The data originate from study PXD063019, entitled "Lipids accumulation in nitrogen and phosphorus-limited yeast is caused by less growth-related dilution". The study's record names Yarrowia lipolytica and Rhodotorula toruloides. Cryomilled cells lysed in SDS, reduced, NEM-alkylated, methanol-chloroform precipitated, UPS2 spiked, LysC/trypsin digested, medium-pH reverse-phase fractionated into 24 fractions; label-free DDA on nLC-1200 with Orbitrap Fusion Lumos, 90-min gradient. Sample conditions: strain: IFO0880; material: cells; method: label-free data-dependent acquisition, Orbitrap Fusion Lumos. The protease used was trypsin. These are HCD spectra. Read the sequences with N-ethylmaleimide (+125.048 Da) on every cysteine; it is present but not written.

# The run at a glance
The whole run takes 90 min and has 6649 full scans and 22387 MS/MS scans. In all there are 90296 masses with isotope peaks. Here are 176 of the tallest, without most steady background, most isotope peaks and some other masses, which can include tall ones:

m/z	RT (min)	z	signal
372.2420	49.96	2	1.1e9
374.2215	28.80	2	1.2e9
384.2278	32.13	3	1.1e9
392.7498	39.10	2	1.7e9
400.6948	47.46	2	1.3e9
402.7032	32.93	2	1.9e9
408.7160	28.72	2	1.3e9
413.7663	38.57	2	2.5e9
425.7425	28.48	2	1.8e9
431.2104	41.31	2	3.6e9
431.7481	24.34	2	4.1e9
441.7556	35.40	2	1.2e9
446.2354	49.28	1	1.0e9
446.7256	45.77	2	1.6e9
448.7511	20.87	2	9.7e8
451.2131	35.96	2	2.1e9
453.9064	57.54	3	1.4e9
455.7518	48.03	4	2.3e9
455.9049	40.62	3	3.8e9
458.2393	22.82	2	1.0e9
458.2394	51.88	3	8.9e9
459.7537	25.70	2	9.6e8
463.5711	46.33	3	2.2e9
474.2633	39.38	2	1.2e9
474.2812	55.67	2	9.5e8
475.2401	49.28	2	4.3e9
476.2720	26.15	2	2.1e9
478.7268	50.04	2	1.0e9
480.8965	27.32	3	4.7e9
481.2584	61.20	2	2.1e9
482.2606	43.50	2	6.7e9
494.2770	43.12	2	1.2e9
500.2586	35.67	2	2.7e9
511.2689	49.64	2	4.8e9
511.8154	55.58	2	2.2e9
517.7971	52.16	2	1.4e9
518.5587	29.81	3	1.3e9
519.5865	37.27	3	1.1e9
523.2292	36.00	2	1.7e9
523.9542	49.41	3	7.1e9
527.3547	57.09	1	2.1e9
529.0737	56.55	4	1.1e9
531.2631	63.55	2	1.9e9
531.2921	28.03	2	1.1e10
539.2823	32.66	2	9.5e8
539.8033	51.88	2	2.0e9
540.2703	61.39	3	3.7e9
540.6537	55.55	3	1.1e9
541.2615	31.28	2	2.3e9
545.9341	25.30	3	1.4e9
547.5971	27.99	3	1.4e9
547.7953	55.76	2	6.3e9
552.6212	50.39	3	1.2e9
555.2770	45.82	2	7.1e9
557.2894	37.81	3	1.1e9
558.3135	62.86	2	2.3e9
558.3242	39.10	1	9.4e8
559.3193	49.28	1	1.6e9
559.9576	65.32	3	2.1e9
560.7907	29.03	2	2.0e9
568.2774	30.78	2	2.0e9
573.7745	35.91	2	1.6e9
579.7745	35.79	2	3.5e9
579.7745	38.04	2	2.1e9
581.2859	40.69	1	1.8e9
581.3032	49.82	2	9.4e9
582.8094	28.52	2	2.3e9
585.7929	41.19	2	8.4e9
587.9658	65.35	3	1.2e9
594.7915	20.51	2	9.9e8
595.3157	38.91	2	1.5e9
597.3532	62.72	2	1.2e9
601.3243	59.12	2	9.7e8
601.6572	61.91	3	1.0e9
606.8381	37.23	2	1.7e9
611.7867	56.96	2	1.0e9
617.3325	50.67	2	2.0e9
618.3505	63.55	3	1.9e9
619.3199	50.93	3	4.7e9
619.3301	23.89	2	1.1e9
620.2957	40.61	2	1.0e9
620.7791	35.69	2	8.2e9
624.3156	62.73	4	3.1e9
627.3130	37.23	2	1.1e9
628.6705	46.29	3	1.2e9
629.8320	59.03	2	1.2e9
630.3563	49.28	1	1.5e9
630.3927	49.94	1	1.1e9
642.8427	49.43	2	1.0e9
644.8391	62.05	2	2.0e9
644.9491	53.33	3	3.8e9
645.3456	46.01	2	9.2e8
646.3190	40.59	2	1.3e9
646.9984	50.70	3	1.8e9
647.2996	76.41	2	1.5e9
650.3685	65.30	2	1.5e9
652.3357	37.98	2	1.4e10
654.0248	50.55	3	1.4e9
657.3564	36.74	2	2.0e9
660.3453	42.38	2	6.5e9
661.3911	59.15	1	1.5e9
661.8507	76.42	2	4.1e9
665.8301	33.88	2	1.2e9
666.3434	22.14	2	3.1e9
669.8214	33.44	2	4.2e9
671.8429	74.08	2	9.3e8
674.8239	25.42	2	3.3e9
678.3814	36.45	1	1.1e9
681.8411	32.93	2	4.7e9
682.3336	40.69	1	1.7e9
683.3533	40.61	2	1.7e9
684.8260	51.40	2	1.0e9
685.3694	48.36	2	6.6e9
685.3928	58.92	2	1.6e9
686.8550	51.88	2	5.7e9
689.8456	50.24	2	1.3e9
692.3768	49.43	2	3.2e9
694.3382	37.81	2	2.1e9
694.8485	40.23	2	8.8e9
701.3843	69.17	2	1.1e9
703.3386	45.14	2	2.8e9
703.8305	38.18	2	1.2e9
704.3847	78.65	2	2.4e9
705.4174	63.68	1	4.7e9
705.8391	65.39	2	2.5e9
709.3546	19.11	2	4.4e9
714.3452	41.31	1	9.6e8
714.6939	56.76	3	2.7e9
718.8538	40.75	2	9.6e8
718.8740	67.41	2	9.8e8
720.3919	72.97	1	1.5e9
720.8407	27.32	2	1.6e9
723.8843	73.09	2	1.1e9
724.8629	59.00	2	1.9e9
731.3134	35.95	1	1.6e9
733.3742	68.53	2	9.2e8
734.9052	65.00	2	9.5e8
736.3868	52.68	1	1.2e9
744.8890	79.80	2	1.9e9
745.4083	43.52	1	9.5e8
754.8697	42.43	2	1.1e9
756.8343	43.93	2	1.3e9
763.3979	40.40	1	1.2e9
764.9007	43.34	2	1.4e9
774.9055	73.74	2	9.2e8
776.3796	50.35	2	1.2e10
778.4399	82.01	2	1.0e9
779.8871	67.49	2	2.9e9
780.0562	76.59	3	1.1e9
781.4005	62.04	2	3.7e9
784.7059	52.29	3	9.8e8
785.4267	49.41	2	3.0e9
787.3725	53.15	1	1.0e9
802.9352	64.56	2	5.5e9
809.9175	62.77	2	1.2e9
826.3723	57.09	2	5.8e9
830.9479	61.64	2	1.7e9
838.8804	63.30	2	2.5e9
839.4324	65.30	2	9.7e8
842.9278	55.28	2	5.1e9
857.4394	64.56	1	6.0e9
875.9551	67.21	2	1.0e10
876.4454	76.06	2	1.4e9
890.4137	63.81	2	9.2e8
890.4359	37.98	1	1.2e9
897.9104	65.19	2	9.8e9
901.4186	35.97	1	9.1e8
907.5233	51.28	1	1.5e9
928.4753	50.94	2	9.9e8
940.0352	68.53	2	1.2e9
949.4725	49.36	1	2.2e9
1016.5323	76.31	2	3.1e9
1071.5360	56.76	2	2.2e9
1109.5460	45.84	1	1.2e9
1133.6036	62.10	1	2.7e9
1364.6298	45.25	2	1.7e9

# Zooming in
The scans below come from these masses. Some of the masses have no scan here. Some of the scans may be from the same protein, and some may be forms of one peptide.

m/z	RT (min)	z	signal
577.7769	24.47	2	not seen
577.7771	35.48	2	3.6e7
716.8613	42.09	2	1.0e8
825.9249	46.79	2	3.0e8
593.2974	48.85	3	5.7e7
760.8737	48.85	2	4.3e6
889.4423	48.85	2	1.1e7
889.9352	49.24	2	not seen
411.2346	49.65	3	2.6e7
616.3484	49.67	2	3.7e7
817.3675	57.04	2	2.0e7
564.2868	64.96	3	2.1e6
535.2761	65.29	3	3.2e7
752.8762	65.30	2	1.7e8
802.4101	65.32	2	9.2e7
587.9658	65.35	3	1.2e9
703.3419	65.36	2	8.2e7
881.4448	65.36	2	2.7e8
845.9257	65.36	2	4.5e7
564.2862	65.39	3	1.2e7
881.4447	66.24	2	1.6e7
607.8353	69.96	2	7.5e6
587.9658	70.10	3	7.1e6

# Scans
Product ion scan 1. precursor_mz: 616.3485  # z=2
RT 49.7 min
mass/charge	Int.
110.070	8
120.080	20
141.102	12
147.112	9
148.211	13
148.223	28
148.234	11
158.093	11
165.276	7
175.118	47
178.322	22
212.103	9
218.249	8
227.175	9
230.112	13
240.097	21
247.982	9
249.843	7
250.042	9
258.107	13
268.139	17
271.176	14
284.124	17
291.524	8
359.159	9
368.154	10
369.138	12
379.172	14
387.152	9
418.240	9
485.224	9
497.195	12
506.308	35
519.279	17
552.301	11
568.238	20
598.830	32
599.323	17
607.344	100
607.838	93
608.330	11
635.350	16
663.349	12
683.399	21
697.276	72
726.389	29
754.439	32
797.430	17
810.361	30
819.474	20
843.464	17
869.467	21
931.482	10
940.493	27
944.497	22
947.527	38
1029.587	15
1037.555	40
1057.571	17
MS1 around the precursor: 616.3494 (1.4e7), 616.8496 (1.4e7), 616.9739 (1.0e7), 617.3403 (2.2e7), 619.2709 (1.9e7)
Possible peptides: {"QRQALEAFLR": "very strong, 99%"}
Peak assignments: 120.080 imm(F); 158.093 y1-NH3; 175.118 y1; 268.139 b2-NH3; 271.176 y2-NH3; 418.240 y3-NH3; 506.308 y4; 607.344 prec-H2O++; 607.838 prec-NH3++; 635.350 y5; 726.389 b6; 797.430 b7; 819.474 y7; 944.497 b8; 947.527 y8; 1029.587 a9; 1057.571 b9

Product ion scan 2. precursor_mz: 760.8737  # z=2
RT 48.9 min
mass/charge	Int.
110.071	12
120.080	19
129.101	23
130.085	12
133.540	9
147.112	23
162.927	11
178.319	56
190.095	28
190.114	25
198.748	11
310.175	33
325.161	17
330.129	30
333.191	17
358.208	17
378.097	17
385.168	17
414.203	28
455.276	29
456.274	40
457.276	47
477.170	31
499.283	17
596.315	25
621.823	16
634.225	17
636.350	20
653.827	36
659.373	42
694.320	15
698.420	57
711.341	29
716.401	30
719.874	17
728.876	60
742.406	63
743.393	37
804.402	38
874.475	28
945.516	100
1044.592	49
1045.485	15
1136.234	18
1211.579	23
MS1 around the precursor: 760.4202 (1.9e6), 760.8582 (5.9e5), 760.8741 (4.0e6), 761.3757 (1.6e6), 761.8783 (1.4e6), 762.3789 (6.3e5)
Possible peptides: {"VDDM[Oxidation]VASNHLLYK": "very strong, 99%"}
Peak assignments: 110.071 imm(H); 129.101 y1-H2O; 130.085 y1-NH3; 147.112 y1; 310.175 y2; 330.129 b3; 378.097 int(DDM[Oxidation]); 477.170 b4; 596.315 y10++; 653.827 y11++; 711.341 y12++; 728.876 prec-CH4SO++; 874.475 y7; 945.516 y8; 1044.592 y9; 1211.579 b11

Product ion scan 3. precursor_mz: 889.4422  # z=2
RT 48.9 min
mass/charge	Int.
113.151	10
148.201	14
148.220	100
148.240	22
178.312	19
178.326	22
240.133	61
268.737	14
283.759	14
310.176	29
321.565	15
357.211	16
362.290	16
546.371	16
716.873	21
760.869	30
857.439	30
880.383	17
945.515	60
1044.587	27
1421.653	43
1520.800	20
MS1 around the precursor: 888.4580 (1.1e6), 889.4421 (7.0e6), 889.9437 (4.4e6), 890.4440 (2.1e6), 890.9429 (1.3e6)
Compared with scan 2, this peptide measures about 257.14 Da heavier. The two peak together, so the shorter may have broken off the longer in the ion source. The peaks in common include that scan's y2, y8 and y9.
Possible peptides: {"ASVVDDM[Oxidation]VASNHLLYK": "strong, 90%"}
Peak assignments: 240.133 b3-H2O; 310.176 y2; 357.211 b4; 760.869 y13++; 857.439 y7-NH3; 945.515 y8; 1044.587 y9; 1421.653 y12

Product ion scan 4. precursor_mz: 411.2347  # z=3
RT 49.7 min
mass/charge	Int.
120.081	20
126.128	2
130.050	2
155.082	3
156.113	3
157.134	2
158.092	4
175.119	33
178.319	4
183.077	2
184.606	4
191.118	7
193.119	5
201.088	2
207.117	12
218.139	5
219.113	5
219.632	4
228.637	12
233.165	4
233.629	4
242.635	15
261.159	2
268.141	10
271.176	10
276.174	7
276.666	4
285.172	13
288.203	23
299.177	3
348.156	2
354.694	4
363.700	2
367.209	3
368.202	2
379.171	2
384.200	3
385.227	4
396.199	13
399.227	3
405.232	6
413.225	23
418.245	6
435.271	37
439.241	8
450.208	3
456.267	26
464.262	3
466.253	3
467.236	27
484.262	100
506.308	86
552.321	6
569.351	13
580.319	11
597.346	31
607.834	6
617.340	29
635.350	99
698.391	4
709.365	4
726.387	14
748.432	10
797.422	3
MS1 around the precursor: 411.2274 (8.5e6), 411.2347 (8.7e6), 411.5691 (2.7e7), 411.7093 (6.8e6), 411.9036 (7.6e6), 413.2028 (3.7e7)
The same neutral mass as scan 1, at another charge and at about the same time. Recurring here: that scan's b6, b7, y1, y4 and y5.
Possible peptides: {"QRQALEAFLR": "very strong, 99%"}
Peak assignments: 120.081 imm(F); 158.092 y1-NH3; 175.119 y1; 183.077 int(EA-H2O); 191.118 int(AF-CO); 201.088 int(EA); 207.117 b3++; 218.139 y3++; 219.113 int(AF); 233.165 int(FL-CO); 233.629 b4-H2O++; 242.635 b4++; 261.159 int(FL); 268.141 b2-NH3; 271.176 y2-NH3; 288.203 y2; 299.177 b5++; 348.156 int(EAF); 354.694 b6-H2O++; 363.700 b6++; 385.227 a3; 396.199 b3-NH3; 405.232 prec-H2O+++; 413.225 b3; 418.245 y3-NH3; 435.271 y3; 456.267 a4; 466.253 b4-H2O; 467.236 b4-NH3; 484.262 b4; 506.308 y4; 552.321 y9++; 569.351 a5; 580.319 b5-NH3; 597.346 b5; 617.340 y5-H2O; 635.350 y5; 698.391 a6; 709.365 b6-NH3; 726.387 b6; 748.432 y6; 797.422 b7

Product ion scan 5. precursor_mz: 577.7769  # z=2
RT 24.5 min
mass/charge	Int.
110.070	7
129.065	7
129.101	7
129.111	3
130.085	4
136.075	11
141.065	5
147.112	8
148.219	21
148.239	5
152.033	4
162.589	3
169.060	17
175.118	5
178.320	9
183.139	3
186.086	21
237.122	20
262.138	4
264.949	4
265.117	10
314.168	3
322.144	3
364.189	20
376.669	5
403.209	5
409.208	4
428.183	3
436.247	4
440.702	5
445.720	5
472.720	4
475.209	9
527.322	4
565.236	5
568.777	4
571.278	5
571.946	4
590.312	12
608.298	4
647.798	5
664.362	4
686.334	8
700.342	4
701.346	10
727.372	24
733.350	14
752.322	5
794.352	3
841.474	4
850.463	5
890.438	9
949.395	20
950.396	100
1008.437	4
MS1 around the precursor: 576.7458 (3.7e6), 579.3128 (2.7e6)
Possible peptides: {"YTFHSASVDK": "strong, 90%"}
Peak assignments: 110.070 imm(H); 129.101 y1-H2O; 130.085 y1-NH3; 136.075 imm(Y); 147.112 y1; 237.122 a2; 262.138 y2; 265.117 b2; 445.720 y8++; 890.438 y8; 1008.437 b9

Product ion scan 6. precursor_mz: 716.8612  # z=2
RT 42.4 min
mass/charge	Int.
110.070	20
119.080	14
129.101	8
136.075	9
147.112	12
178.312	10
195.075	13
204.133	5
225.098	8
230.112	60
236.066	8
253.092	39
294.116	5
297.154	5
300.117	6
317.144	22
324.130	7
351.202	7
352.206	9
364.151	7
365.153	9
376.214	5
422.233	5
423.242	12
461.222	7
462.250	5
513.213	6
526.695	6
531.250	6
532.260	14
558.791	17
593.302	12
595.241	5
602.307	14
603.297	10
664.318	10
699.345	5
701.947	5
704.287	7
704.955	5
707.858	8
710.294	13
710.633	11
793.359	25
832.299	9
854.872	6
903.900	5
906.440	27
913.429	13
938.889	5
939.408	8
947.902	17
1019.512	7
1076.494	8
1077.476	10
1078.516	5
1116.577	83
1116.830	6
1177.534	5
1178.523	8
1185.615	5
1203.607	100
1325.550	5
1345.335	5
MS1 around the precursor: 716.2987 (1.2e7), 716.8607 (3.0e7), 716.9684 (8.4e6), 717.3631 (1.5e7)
Possible peptides: {"TQSPLLESDSVEK": "very strong, 99%"}
Peak assignments: 129.101 y1-H2O; 147.112 y1; 230.112 b2; 300.117 b3-NH3; 317.144 b3; 462.250 y4; 558.791 y10++; 593.302 y11-H2O++; 602.307 y11++; 664.318 y6; 707.858 prec-H2O++; 793.359 y7; 906.440 y8; 1019.512 y9; 1116.577 y10; 1203.607 y11

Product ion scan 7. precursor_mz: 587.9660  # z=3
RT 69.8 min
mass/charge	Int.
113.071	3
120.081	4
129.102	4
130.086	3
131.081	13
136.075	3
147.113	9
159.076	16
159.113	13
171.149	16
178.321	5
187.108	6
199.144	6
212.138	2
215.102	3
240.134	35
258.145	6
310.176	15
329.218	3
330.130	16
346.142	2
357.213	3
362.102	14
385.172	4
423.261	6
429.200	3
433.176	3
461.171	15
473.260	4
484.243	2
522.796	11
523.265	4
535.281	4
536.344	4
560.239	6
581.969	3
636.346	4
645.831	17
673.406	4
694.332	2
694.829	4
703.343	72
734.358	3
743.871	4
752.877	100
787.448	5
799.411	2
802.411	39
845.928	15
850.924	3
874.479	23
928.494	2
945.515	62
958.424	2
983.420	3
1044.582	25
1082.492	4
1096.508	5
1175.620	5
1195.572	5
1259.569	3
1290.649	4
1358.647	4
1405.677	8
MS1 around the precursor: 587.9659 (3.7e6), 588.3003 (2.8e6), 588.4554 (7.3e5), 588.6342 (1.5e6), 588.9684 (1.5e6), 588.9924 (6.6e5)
Against scan 3, this peptide measures about 15.99 Da lighter. The peaks in common include scan 3's b4, y2, y8 and y9. Moved by the same mass, divided by the ion's charge: scan 3's y12 to 1405.677, y13++ to 752.877.
Possible peptides: {"ASVVDDMVASNHLLYK": "very strong, 99%"}
Peak assignments: 129.102 y1-H2O; 130.086 y1-NH3; 131.081 a2; 136.075 imm(Y); 147.113 y1; 159.076 b2; 159.113 int(SV-CO); 171.149 int(VV-CO); 187.108 int(SV); 199.144 int(VV); 215.102 int(VD); 240.134 b3-H2O; 258.145 b3; 310.176 y2; 329.218 a4; 330.130 int(VDD); 346.142 int(DMV); 357.213 b4; 362.102 int(DDM); 423.261 y3; 429.200 int(VVDD); 461.171 int(VDDM); 473.260 y8++; 522.796 y9++; 535.281 y14+++; 536.344 y4; 581.969 prec-H2O+++; 645.831 y11++; 673.406 y5; 694.332 y12-H2O++; 694.829 y12-NH3++; 703.343 y12++; 743.871 y13-H2O++; 752.877 y13++; 787.448 y6; 802.411 y14++; 845.928 y15++; 874.479 y7; 928.494 y8-NH3; 945.515 y8; 1044.582 y9; 1175.620 y10; 1290.649 y11; 1405.677 y12

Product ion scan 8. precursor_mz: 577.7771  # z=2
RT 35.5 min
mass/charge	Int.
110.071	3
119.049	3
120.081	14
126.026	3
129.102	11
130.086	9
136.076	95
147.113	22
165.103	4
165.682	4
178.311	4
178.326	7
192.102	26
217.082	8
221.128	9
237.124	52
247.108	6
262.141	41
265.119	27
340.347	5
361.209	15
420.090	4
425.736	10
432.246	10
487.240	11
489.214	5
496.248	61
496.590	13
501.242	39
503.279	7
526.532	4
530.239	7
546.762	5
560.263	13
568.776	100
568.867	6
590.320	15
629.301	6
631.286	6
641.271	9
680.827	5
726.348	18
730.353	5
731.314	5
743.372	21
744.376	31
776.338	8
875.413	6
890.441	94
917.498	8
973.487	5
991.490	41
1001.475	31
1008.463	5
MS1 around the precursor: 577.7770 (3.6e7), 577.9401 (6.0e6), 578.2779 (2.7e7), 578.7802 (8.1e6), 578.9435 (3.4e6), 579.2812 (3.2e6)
Same precursor as scan 5, but 11 min later. Recurring here: scan 5's b2, y1, y2 and y8.
Possible peptides: {"YTFHSASVDK": "very strong, 99%"}
Peak assignments: 110.071 imm(H); 120.081 imm(F); 129.102 y1-H2O; 130.086 y1-NH3; 136.076 imm(Y); 147.113 y1; 237.124 a2; 247.108 b2-H2O; 262.141 y2; 265.119 b2; 361.209 y3; 487.240 y9-H2O++; 496.248 y9++; 568.776 prec-H2O++; 726.348 y7-NH3; 743.372 y7; 776.338 b7-H2O; 875.413 b8-H2O; 890.441 y8; 973.487 y9-H2O; 991.490 y9

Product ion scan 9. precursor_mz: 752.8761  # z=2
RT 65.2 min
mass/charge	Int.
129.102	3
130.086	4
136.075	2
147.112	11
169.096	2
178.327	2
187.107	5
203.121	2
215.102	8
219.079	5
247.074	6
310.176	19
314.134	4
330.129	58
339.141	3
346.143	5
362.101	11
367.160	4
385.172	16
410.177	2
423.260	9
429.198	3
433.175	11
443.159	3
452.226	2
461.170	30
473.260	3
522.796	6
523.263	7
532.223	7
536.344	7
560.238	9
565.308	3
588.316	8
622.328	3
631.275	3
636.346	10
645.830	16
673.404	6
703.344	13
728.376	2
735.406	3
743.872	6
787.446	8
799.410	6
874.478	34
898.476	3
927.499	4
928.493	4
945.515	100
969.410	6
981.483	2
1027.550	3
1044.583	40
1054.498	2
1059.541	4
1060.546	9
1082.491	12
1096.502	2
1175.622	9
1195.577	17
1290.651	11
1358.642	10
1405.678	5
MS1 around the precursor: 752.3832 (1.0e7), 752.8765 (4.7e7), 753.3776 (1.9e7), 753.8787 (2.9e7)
Relative to scan 2, the neutral mass is about 16.00 Da lighter. The peaks in common include scan 2's b3, y1, y2, y7, y8 and y9. Shifted by that mass, divided by the ion's charge: that scan's b4 to 461.170, b11 to 1195.577, y10++ to 588.316, y11++ to 645.830, y12++ to 703.344.
Possible peptides: {"VDDMVASNHLLYK": "very strong, 99%"}
Peak assignments: 129.102 y1-H2O; 130.086 y1-NH3; 136.075 imm(Y); 147.112 y1; 187.107 a2; 215.102 b2; 219.079 int(DM-CO); 247.074 int(DM); 310.176 y2; 330.129 b3; 339.141 int(SNH); 346.143 int(DMV); 362.101 int(DDM); 410.177 int(ASNH); 423.260 y3; 433.175 a4; 443.159 b4-H2O; 452.226 int(SNHL); 461.170 b4; 473.260 y8++; 522.796 y9++; 536.344 y4; 560.238 b5; 588.316 y10++; 631.275 b6; 645.830 y11++; 673.404 y5; 703.344 y12++; 743.872 prec-H2O++; 787.446 y6; 874.478 y7; 927.499 y8-H2O; 928.493 y8-NH3; 945.515 y8; 969.410 b9; 1027.550 y9-NH3; 1044.583 y9; 1054.498 a10; 1082.491 b10; 1175.622 y10; 1195.577 b11; 1290.651 y11; 1358.642 b12; 1405.678 y12

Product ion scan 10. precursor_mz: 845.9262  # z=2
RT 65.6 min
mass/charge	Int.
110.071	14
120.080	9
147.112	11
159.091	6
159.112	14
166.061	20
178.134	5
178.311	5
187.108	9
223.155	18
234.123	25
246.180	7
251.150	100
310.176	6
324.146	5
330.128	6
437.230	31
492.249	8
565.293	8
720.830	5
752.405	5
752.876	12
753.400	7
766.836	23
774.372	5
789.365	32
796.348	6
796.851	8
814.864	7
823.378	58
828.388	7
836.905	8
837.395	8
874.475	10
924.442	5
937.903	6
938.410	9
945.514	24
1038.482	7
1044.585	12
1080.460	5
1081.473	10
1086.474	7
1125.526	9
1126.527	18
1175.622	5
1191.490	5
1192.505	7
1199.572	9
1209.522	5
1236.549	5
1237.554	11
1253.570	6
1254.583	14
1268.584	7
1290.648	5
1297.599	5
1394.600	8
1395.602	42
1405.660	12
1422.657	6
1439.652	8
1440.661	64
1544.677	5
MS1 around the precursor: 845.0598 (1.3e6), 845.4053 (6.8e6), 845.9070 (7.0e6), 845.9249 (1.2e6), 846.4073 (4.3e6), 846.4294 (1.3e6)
Relative to scan 7, the neutral mass is about 71.04 Da lighter. Recurring here: scan 7's y1, y2, y7, y8, y9, y10, y11 and y13++. Shifted by that mass: that scan's b3 to 187.108 (b2 here).
Possible peptides: {"SVVDDMVASNHLLYK": "very strong, 99%"}
Peak assignments: 110.071 imm(H); 147.112 y1; 159.112 a2; 187.108 b2; 310.176 y2; 752.876 y13++; 874.475 y7; 945.514 y8; 1044.585 y9; 1175.622 y10; 1268.584 b12; 1290.648 y11

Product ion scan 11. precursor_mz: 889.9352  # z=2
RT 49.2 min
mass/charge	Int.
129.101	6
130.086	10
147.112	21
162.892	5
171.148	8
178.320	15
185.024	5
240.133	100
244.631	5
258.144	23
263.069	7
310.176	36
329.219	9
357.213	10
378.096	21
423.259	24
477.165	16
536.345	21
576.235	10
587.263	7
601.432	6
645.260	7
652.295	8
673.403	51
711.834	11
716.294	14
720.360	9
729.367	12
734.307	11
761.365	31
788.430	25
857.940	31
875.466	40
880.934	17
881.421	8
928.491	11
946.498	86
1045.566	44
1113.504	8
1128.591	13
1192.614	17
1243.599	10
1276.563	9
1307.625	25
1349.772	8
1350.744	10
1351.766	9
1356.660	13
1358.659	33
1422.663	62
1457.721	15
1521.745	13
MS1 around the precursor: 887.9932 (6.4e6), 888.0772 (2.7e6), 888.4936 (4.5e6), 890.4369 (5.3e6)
Against scan 3, the neutral mass is about 0.99 Da heavier. The peaks in common include scan 3's b4 and y2. Moved by the same mass, divided by the ion's charge: scan 3's y8 to 946.498, y9 to 1045.566, y12 to 1422.663, y13++ to 761.365.
Possible peptides: {"ASVVDDM[Oxidation]VASN[Deamidated]HLLYK": "very strong, 99%"}
Peak assignments: 129.101 y1-H2O; 130.086 y1-NH3; 147.112 y1; 240.133 b3-H2O; 258.144 b3; 263.069 int(DM[Oxidation]); 310.176 y2; 329.219 a4; 357.213 b4; 378.096 int(DDM[Oxidation]); 423.259 y3; 477.165 int(VDDM[Oxidation]); 536.345 y4; 587.263 b6; 673.403 y5; 711.834 y12++; 716.294 b7-H2O; 729.367 y13-CH4SO++; 734.307 b7; 761.365 y13++; 788.430 y6; 857.940 prec-CH4SO++; 875.466 y7; 880.934 prec-H2O++; 881.421 prec-NH3++; 928.491 y8-H2O; 946.498 y8; 1045.566 y9; 1192.614 y10; 1307.625 y11; 1358.659 y12-CH4SO; 1422.663 y12; 1457.721 y13-CH4SO; 1521.745 y13

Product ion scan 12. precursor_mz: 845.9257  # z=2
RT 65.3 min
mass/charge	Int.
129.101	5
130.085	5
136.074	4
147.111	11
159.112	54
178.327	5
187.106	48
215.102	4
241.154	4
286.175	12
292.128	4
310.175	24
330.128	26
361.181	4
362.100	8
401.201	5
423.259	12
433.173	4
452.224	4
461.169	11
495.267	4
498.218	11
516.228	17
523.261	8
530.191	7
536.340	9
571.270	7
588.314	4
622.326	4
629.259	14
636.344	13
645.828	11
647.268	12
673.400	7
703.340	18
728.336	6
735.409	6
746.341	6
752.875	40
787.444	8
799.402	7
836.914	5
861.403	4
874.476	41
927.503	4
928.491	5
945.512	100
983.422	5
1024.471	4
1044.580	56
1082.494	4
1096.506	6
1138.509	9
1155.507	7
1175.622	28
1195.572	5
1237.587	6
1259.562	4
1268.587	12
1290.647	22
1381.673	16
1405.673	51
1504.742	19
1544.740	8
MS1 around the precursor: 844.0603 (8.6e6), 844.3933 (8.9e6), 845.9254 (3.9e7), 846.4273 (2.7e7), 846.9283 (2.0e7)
Same precursor as scan 10 and at about the same time. Shared peaks include that scan's y1, y2, y7, y8, y9, y10, y11 and y13++.
Possible peptides: {"SVVDDMVASNHLLYK": "very strong, 99%"}
Peak assignments: 129.101 y1-H2O; 130.085 y1-NH3; 136.074 imm(Y); 147.111 y1; 159.112 a2; 187.106 b2; 215.102 int(VD); 286.175 b3; 310.175 y2; 330.128 int(VDD); 362.100 int(DDM); 401.201 b4; 423.259 y3; 452.224 int(SNHL); 461.169 int(VDDM); 498.218 b5-H2O; 516.228 b5; 536.340 y4; 588.314 y10++; 629.259 b6-H2O; 645.828 y11++; 647.268 b6; 673.400 y5; 703.340 y12++; 746.341 b7; 752.875 y13++; 787.444 y6; 836.914 prec-H2O++; 874.476 y7; 927.503 y8-H2O; 928.491 y8-NH3; 945.512 y8; 1044.580 y9; 1155.507 b11; 1175.622 y10; 1268.587 b12; 1290.647 y11; 1381.673 b13; 1405.673 y12; 1504.742 y13; 1544.740 b14

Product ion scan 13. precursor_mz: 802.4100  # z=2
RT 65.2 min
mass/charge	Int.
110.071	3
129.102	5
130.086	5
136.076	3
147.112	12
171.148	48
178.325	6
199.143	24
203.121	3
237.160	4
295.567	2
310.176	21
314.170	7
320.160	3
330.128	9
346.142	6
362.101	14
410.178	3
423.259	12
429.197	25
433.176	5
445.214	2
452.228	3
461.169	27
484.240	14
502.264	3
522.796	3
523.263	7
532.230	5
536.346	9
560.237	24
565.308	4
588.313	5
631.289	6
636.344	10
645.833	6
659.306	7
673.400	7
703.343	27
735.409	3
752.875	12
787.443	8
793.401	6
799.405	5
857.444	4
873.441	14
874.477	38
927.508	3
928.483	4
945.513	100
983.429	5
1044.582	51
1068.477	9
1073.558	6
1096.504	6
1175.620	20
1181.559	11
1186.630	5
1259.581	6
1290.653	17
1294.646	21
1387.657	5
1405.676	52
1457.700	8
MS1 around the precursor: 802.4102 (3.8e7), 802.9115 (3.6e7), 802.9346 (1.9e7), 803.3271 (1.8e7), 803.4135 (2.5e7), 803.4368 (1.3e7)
Relative to scan 12, this peptide measures about 87.03 Da lighter. Recurring here: scan 12's y9, y10, y10++, y11, y11++, y12, y12++ and y13++. Shifted by that mass: scan 12's b3 to 199.143 (b2 here), b4 to 314.170 (b3 here), b5 to 429.197 (b4 here), b6 to 560.237 (b5 here), b7 to 659.306 (b6 here).
Possible peptides: {"VVDDMVASNHLLYK": "very strong, 99%"}
Peak assignments: 110.071 imm(H); 129.102 y1-H2O; 130.086 y1-NH3; 136.076 imm(Y); 147.112 y1; 171.148 a2; 199.143 b2; 310.176 y2; 314.170 b3; 330.128 int(VDD); 346.142 int(DMV); 362.101 int(DDM); 410.178 int(ASNH); 423.259 y3; 429.197 b4; 461.169 int(VDDM); 522.796 y9++; 536.346 y4; 560.237 b5; 588.313 y10++; 645.833 y11++; 659.306 b6; 673.400 y5; 703.343 y12++; 752.875 y13++; 787.443 y6; 793.401 prec-H2O++; 857.444 y7-NH3; 874.477 y7; 927.508 y8-H2O; 928.483 y8-NH3; 945.513 y8; 1044.582 y9; 1068.477 b10; 1175.620 y10; 1181.559 b11; 1290.653 y11; 1294.646 b12; 1387.657 y12-H2O; 1405.676 y12; 1457.700 b13

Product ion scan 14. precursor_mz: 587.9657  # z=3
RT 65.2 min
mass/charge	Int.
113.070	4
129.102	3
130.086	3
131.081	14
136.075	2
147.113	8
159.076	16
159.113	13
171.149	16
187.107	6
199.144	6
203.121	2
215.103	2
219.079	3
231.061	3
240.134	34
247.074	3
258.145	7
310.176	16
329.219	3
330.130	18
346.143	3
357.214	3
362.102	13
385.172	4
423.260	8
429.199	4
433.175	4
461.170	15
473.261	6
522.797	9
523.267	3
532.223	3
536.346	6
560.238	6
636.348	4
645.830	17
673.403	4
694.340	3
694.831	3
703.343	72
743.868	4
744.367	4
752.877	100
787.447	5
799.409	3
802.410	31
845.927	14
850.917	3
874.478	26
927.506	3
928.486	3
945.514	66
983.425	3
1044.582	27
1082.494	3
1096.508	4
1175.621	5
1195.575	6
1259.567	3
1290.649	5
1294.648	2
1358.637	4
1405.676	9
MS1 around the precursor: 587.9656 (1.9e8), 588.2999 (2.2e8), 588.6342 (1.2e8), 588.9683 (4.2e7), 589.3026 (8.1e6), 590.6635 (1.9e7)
The same precursor as scan 7, but 5 min earlier. Recurring here: that scan's y10, y11, y11++, y12, y12++, y13++, y14++ and y15++.
Possible peptides: {"ASVVDDMVASNHLLYK": "very strong, 99%"}
Peak assignments: 129.102 y1-H2O; 130.086 y1-NH3; 131.081 a2; 136.075 imm(Y); 147.113 y1; 159.076 b2; 159.113 int(SV-CO); 171.149 int(VV-CO); 187.107 int(SV); 199.144 int(VV); 215.103 int(VD); 219.079 int(DM-CO); 231.061 int(DD); 240.134 b3-H2O; 247.074 int(DM); 258.145 b3; 310.176 y2; 329.219 a4; 330.130 int(VDD); 346.143 int(DMV); 357.214 b4; 362.102 int(DDM); 423.260 y3; 429.199 int(VVDD); 461.170 int(VDDM); 473.261 y8++; 522.797 y9++; 536.346 y4; 645.830 y11++; 673.403 y5; 694.340 y12-H2O++; 694.831 y12-NH3++; 703.343 y12++; 743.868 y13-H2O++; 744.367 y13-NH3++; 752.877 y13++; 787.447 y6; 802.410 y14++; 845.927 y15++; 874.478 y7; 927.506 y8-H2O; 928.486 y8-NH3; 945.514 y8; 1044.582 y9; 1175.621 y10; 1290.649 y11; 1405.676 y12

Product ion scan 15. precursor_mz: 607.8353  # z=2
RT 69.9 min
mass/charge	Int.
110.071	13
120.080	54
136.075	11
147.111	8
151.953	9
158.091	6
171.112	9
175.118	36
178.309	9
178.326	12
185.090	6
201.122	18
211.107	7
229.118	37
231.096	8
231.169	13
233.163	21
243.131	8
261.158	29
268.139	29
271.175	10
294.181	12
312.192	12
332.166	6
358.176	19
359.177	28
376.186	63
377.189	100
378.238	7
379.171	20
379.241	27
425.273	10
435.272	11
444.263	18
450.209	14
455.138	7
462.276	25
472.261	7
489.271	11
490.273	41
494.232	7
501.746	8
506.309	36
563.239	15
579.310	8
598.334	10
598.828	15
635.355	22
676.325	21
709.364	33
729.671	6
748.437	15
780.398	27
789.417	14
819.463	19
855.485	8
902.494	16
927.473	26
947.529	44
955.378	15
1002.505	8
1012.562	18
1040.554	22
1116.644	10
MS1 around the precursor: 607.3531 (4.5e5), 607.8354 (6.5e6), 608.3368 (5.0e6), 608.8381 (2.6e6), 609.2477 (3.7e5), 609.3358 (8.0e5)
Against scan 4, the neutral mass is about 17.03 Da lighter. Shared peaks include scan 4's y1, y3, y4, y5 and y6. Moved by the same mass: scan 4's b6 to 709.364, b7 to 780.398.
Possible peptides: {"[Gln->pyro-Glu]-QRQALEAFLR": "very strong, 99%"}
Peak assignments: 120.080 imm(F); 158.091 y1-NH3; 175.118 y1; 268.139 b2; 271.175 y2-NH3; 379.171 b3-NH3; 435.272 y3; 450.209 b4-NH3; 506.309 y4; 598.828 prec-H2O++; 635.355 y5; 709.364 b6; 748.437 y6; 780.398 b7; 819.463 y7; 927.473 b8; 947.529 y8; 1012.562 a9; 1040.554 b9

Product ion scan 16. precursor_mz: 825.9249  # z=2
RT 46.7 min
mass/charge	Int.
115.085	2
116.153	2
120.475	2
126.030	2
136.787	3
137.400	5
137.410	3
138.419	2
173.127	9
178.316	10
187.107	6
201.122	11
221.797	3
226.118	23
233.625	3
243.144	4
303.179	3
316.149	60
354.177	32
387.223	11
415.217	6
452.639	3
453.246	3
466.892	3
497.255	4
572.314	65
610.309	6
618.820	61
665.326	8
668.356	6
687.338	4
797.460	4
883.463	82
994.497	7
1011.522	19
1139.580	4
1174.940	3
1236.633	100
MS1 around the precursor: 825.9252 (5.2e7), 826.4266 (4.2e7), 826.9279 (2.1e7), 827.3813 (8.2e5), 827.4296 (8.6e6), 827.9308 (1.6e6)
Possible peptides: {"SLDVPQQPVDPTAQR": "very strong, 99%"}
Peak assignments: 173.127 a2; 201.122 b2; 226.118 int(PQ); 303.179 y2; 316.149 b3; 354.177 int(PQQ); 387.223 a4; 415.217 b4; 453.246 int(VPQQ); 497.255 y9-H2O++; 572.314 y5; 610.309 y11-NH3++; 618.820 y11++; 665.326 int(PQQPVD); 668.356 y12++; 687.338 y6; 883.463 y8; 994.497 y9-NH3; 1011.522 y9; 1139.580 y10; 1236.633 y11

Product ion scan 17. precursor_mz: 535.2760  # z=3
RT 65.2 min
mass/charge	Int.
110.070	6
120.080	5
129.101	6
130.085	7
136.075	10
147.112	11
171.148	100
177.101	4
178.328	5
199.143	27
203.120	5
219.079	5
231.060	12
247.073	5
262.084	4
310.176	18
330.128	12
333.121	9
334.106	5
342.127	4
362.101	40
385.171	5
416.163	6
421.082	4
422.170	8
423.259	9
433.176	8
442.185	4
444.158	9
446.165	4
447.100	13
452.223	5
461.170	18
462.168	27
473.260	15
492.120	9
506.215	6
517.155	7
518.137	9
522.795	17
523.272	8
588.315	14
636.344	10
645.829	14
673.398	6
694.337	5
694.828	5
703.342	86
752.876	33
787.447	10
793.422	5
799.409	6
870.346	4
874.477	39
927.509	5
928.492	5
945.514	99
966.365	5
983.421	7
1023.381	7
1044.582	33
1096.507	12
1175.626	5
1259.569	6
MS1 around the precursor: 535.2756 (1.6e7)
The same neutral mass as scan 13, in a different charge state and at about the same time. Recurring here: that scan's y8, y9, y9++, y10, y10++, y11++, y12++ and y13++.
Possible peptides: {"VVDDMVASNHLLYK": "very strong, 99%"}
Peak assignments: 110.070 imm(H); 129.101 y1-H2O; 130.085 y1-NH3; 136.075 imm(Y); 147.112 y1; 171.148 a2; 199.143 b2; 219.079 int(DM-CO); 231.060 int(DD); 247.073 int(DM); 310.176 y2; 330.128 int(VDD); 362.101 int(DDM); 423.259 y3; 452.223 int(SNHL); 461.170 int(VDDM); 473.260 y8++; 522.795 y9++; 588.315 y10++; 645.829 y11++; 673.398 y5; 694.337 y12-H2O++; 694.828 y12-NH3++; 703.342 y12++; 752.876 y13++; 787.447 y6; 874.477 y7; 927.509 y8-H2O; 928.492 y8-NH3; 945.514 y8; 1044.582 y9; 1175.626 y10

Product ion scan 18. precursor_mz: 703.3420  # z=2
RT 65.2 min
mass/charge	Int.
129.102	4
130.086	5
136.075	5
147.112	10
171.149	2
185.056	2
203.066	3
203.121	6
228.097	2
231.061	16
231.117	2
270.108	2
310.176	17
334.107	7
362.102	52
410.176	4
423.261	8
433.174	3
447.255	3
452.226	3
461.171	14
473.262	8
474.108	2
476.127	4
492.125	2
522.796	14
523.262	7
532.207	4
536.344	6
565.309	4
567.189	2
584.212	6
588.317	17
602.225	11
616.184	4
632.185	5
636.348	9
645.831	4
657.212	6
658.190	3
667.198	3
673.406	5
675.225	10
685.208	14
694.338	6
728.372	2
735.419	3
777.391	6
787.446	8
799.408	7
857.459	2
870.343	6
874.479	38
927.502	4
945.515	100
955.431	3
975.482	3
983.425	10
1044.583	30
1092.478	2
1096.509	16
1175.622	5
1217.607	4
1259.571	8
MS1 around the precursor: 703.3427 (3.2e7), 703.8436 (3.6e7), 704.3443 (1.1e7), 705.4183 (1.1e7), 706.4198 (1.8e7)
Relative to scan 9, the neutral mass is about 99.07 Da lighter. The peaks in common include scan 9's y7, y8, y8++, y9, y9++, y10, y10++ and y11++. Shifted by that mass: scan 9's b3 to 231.061 (b2 here), b4 to 362.102 (b3 here), b5 to 461.171 (b4 here), b6 to 532.207 (b5 here), b9 to 870.343 (b8 here).
Possible peptides: {"DDMVASNHLLYK": "very strong, 99%"}
Peak assignments: 129.102 y1-H2O; 130.086 y1-NH3; 136.075 imm(Y); 147.112 y1; 203.066 a2; 203.121 int(MV-CO); 231.061 b2; 231.117 int(MV); 310.176 y2; 334.107 a3; 362.102 b3; 410.176 int(ASNH); 423.261 y3; 433.174 a4; 452.226 int(SNHL); 461.171 b4; 473.262 y8++; 522.796 y9++; 532.207 b5; 536.344 y4; 588.317 y10++; 645.831 y11++; 673.406 y5; 694.338 prec-H2O++; 787.446 y6; 857.459 y7-NH3; 870.343 b8; 874.479 y7; 927.502 y8-H2O; 945.515 y8; 955.431 a9; 983.425 b9; 1044.583 y9; 1096.509 b10; 1175.622 y10; 1259.571 b11

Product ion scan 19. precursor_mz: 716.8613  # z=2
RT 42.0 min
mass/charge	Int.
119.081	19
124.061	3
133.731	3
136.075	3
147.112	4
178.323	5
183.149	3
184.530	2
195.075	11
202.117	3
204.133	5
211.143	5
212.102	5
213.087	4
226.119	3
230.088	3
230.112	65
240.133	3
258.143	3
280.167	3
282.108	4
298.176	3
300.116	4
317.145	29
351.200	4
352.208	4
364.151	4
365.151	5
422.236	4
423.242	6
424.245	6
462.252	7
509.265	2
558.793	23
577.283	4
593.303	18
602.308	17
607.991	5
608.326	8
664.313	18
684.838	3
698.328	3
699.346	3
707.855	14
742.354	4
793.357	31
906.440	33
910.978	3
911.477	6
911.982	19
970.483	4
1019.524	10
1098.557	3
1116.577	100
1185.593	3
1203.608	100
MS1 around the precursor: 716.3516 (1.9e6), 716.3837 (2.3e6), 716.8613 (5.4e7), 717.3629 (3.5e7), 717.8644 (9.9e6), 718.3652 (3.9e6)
The same precursor as scan 6 and at about the same time. Recurring here: scan 6's y6, y7, y8, y9, y10, y10++, y11 and y11++.
Possible peptides: {"TQSPLLESDSVEK": "very strong, 99%"}
Peak assignments: 147.112 y1; 183.149 int(PL-CO); 202.117 a2; 211.143 int(PL); 212.102 b2-H2O; 213.087 b2-NH3; 230.112 b2; 258.143 y2-H2O; 280.167 int(SPL-H2O); 298.176 int(SPL); 300.116 b3-NH3; 317.145 b3; 462.252 y4; 558.793 y10++; 577.283 y5; 593.303 y11-H2O++; 602.308 y11++; 664.313 y6; 707.855 prec-H2O++; 793.357 y7; 906.440 y8; 1019.524 y9; 1098.557 y10-H2O; 1116.577 y10; 1185.593 y11-H2O; 1203.608 y11

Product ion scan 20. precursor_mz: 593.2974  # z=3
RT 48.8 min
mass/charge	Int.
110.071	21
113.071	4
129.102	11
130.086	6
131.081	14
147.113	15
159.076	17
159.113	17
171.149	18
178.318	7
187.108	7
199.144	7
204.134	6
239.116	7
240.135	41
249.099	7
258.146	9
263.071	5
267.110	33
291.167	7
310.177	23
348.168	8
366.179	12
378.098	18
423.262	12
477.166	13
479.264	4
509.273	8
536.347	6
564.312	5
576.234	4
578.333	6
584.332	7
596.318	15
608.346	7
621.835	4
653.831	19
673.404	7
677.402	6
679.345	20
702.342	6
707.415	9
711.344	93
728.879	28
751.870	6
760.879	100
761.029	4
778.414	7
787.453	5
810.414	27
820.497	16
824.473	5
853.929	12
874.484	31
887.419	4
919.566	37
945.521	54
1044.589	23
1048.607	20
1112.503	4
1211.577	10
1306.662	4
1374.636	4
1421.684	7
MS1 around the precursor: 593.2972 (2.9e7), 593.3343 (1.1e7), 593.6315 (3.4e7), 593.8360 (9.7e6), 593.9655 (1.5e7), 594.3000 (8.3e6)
The same neutral mass as scan 3, in a different charge state and at about the same time. Recurring here: that scan's y2, y8, y9, y12 and y13++.
Possible peptides: {"ASVVDDM[Oxidation]VASNHLLYK": "very strong, 99%"}
Peak assignments: 110.071 imm(H); 129.102 y1-H2O; 130.086 y1-NH3; 131.081 a2; 147.113 y1; 159.076 b2; 159.113 int(SV-CO); 171.149 int(VV-CO); 187.108 int(SV); 199.144 int(VV); 240.135 b3-H2O; 258.146 b3; 263.071 int(DM[Oxidation]); 310.177 y2; 378.098 int(DDM[Oxidation]); 423.262 y3; 477.166 int(VDDM[Oxidation]); 536.347 y4; 596.318 y10++; 621.835 y11-CH4SO++; 653.831 y11++; 673.404 y5; 679.345 y12-CH4SO++; 702.342 y12-H2O++; 711.344 y12++; 728.879 y13-CH4SO++; 751.870 y13-H2O++; 760.879 y13++; 778.414 y14-CH4SO++; 787.453 y6; 810.414 y14++; 853.929 y15++; 874.484 y7; 945.521 y8; 1044.589 y9; 1306.662 y11; 1421.684 y12

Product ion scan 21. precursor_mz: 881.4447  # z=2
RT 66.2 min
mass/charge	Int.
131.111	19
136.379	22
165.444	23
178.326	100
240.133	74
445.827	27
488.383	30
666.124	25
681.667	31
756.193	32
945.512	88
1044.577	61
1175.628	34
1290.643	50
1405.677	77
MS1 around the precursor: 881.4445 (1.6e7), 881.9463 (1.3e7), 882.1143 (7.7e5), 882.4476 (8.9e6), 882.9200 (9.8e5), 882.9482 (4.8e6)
Same neutral mass as scan 14, at another charge. Recurring here: that scan's y8, y9, y10, y11 and y12.
Possible peptides: {"ASVVDDMVASNHLLYK": "strong, 90%"}
Peak assignments: 240.133 b3-H2O; 945.512 y8; 1044.577 y9; 1175.628 y10; 1290.643 y11; 1405.677 y12

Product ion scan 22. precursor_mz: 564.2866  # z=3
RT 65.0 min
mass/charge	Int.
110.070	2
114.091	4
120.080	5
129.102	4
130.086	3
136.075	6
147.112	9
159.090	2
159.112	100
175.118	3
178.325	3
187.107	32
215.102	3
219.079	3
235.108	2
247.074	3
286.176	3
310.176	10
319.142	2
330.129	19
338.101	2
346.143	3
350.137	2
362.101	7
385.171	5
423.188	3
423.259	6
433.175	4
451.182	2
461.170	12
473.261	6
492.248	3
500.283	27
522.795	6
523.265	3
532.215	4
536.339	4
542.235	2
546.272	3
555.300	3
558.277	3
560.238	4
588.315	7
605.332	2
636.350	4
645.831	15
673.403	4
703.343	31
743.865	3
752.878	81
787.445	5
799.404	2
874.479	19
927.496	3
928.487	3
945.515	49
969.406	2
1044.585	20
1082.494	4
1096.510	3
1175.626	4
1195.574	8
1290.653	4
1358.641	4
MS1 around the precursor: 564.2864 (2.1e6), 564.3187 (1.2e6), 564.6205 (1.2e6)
Same neutral mass as scan 10, at another charge. Shared peaks include that scan's y1, y2, y7, y8, y9, y10, y11 and y13++.
Possible peptides: {"SVVDDMVASNHLLYK": "very strong, 99%"}
Peak assignments: 110.070 imm(H); 129.102 y1-H2O; 130.086 y1-NH3; 136.075 imm(Y); 147.112 y1; 159.112 a2; 187.107 b2; 215.102 int(VD); 219.079 int(DM-CO); 247.074 int(DM); 286.176 b3; 310.176 y2; 330.129 int(VDD); 346.143 int(DMV); 362.101 int(DDM); 423.259 y3; 461.170 int(VDDM); 473.261 y8++; 522.795 y9++; 536.339 y4; 588.315 y10++; 645.831 y11++; 673.403 y5; 703.343 y12++; 743.865 y13-H2O++; 752.878 y13++; 787.445 y6; 874.479 y7; 927.496 y8-H2O; 928.487 y8-NH3; 945.515 y8; 1044.585 y9; 1175.626 y10; 1290.653 y11

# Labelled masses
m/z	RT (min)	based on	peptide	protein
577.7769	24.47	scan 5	YTFHSASVDK	a variant or close relative of Inositol-3-phosphate synthase (A0A0K3CS79)
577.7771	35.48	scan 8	YTFHSASVDK	a variant or close relative of Inositol-3-phosphate synthase (A0A0K3CS79)
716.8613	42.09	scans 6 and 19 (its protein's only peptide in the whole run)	TQSPLLESDSVEK	Proteasome subunit alpha type (A0A061ASZ8) (rests on one peptide)
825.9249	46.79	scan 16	SLDVPQQPVDPTAQR	Inositol-3-phosphate synthase (A0A0K3CS79)
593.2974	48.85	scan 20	ASVVDDM[Oxidation]VASNHLLYK	Inositol-3-phosphate synthase (A0A0K3CS79)
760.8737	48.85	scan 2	VDDM[Oxidation]VASNHLLYK	Inositol-3-phosphate synthase (A0A0K3CS79)
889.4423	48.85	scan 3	ASVVDDM[Oxidation]VASNHLLYK	Inositol-3-phosphate synthase (A0A0K3CS79)
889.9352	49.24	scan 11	ASVVDDM[Oxidation]VASN[Deamidated]HLLYK	Inositol-3-phosphate synthase (A0A0K3CS79)
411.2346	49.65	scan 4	QRQALEAFLR	Inositol-3-phosphate synthase (A0A0K3CS79)
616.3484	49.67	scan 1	QRQALEAFLR	Inositol-3-phosphate synthase (A0A0K3CS79)
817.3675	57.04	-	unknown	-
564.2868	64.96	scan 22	SVVDDMVASNHLLYK	Inositol-3-phosphate synthase (A0A0K3CS79)
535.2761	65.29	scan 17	VVDDMVASNHLLYK	Inositol-3-phosphate synthase (A0A0K3CS79)
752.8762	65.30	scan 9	VDDMVASNHLLYK	Inositol-3-phosphate synthase (A0A0K3CS79)
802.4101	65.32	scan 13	VVDDMVASNHLLYK	Inositol-3-phosphate synthase (A0A0K3CS79)
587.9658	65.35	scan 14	ASVVDDMVASNHLLYK	Inositol-3-phosphate synthase (A0A0K3CS79)
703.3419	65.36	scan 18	DDMVASNHLLYK	Inositol-3-phosphate synthase (A0A0K3CS79)
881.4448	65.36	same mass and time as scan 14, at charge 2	ASVVDDMVASNHLLYK	Inositol-3-phosphate synthase (A0A0K3CS79)
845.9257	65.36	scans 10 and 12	SVVDDMVASNHLLYK	Inositol-3-phosphate synthase (A0A0K3CS79)
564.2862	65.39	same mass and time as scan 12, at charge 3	SVVDDMVASNHLLYK	Inositol-3-phosphate synthase (A0A0K3CS79)
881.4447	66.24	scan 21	ASVVDDMVASNHLLYK	Inositol-3-phosphate synthase (A0A0K3CS79)
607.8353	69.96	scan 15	[Gln->pyro-Glu]-QRQALEAFLR	Inositol-3-phosphate synthase (A0A0K3CS79)
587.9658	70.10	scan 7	ASVVDDMVASNHLLYK	Inositol-3-phosphate synthase (A0A0K3CS79)

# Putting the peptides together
- Scans 1, 2, 3, 4, 5, 7, 8, 9, 10, 11, 12, 13, 14, 15, 16, 17, 18, 20, 21 and 22: 8 peptides of Inositol-3-phosphate synthase (FGENESH: predicted gene_12.62, A0A0K3CS79) or of its close relatives.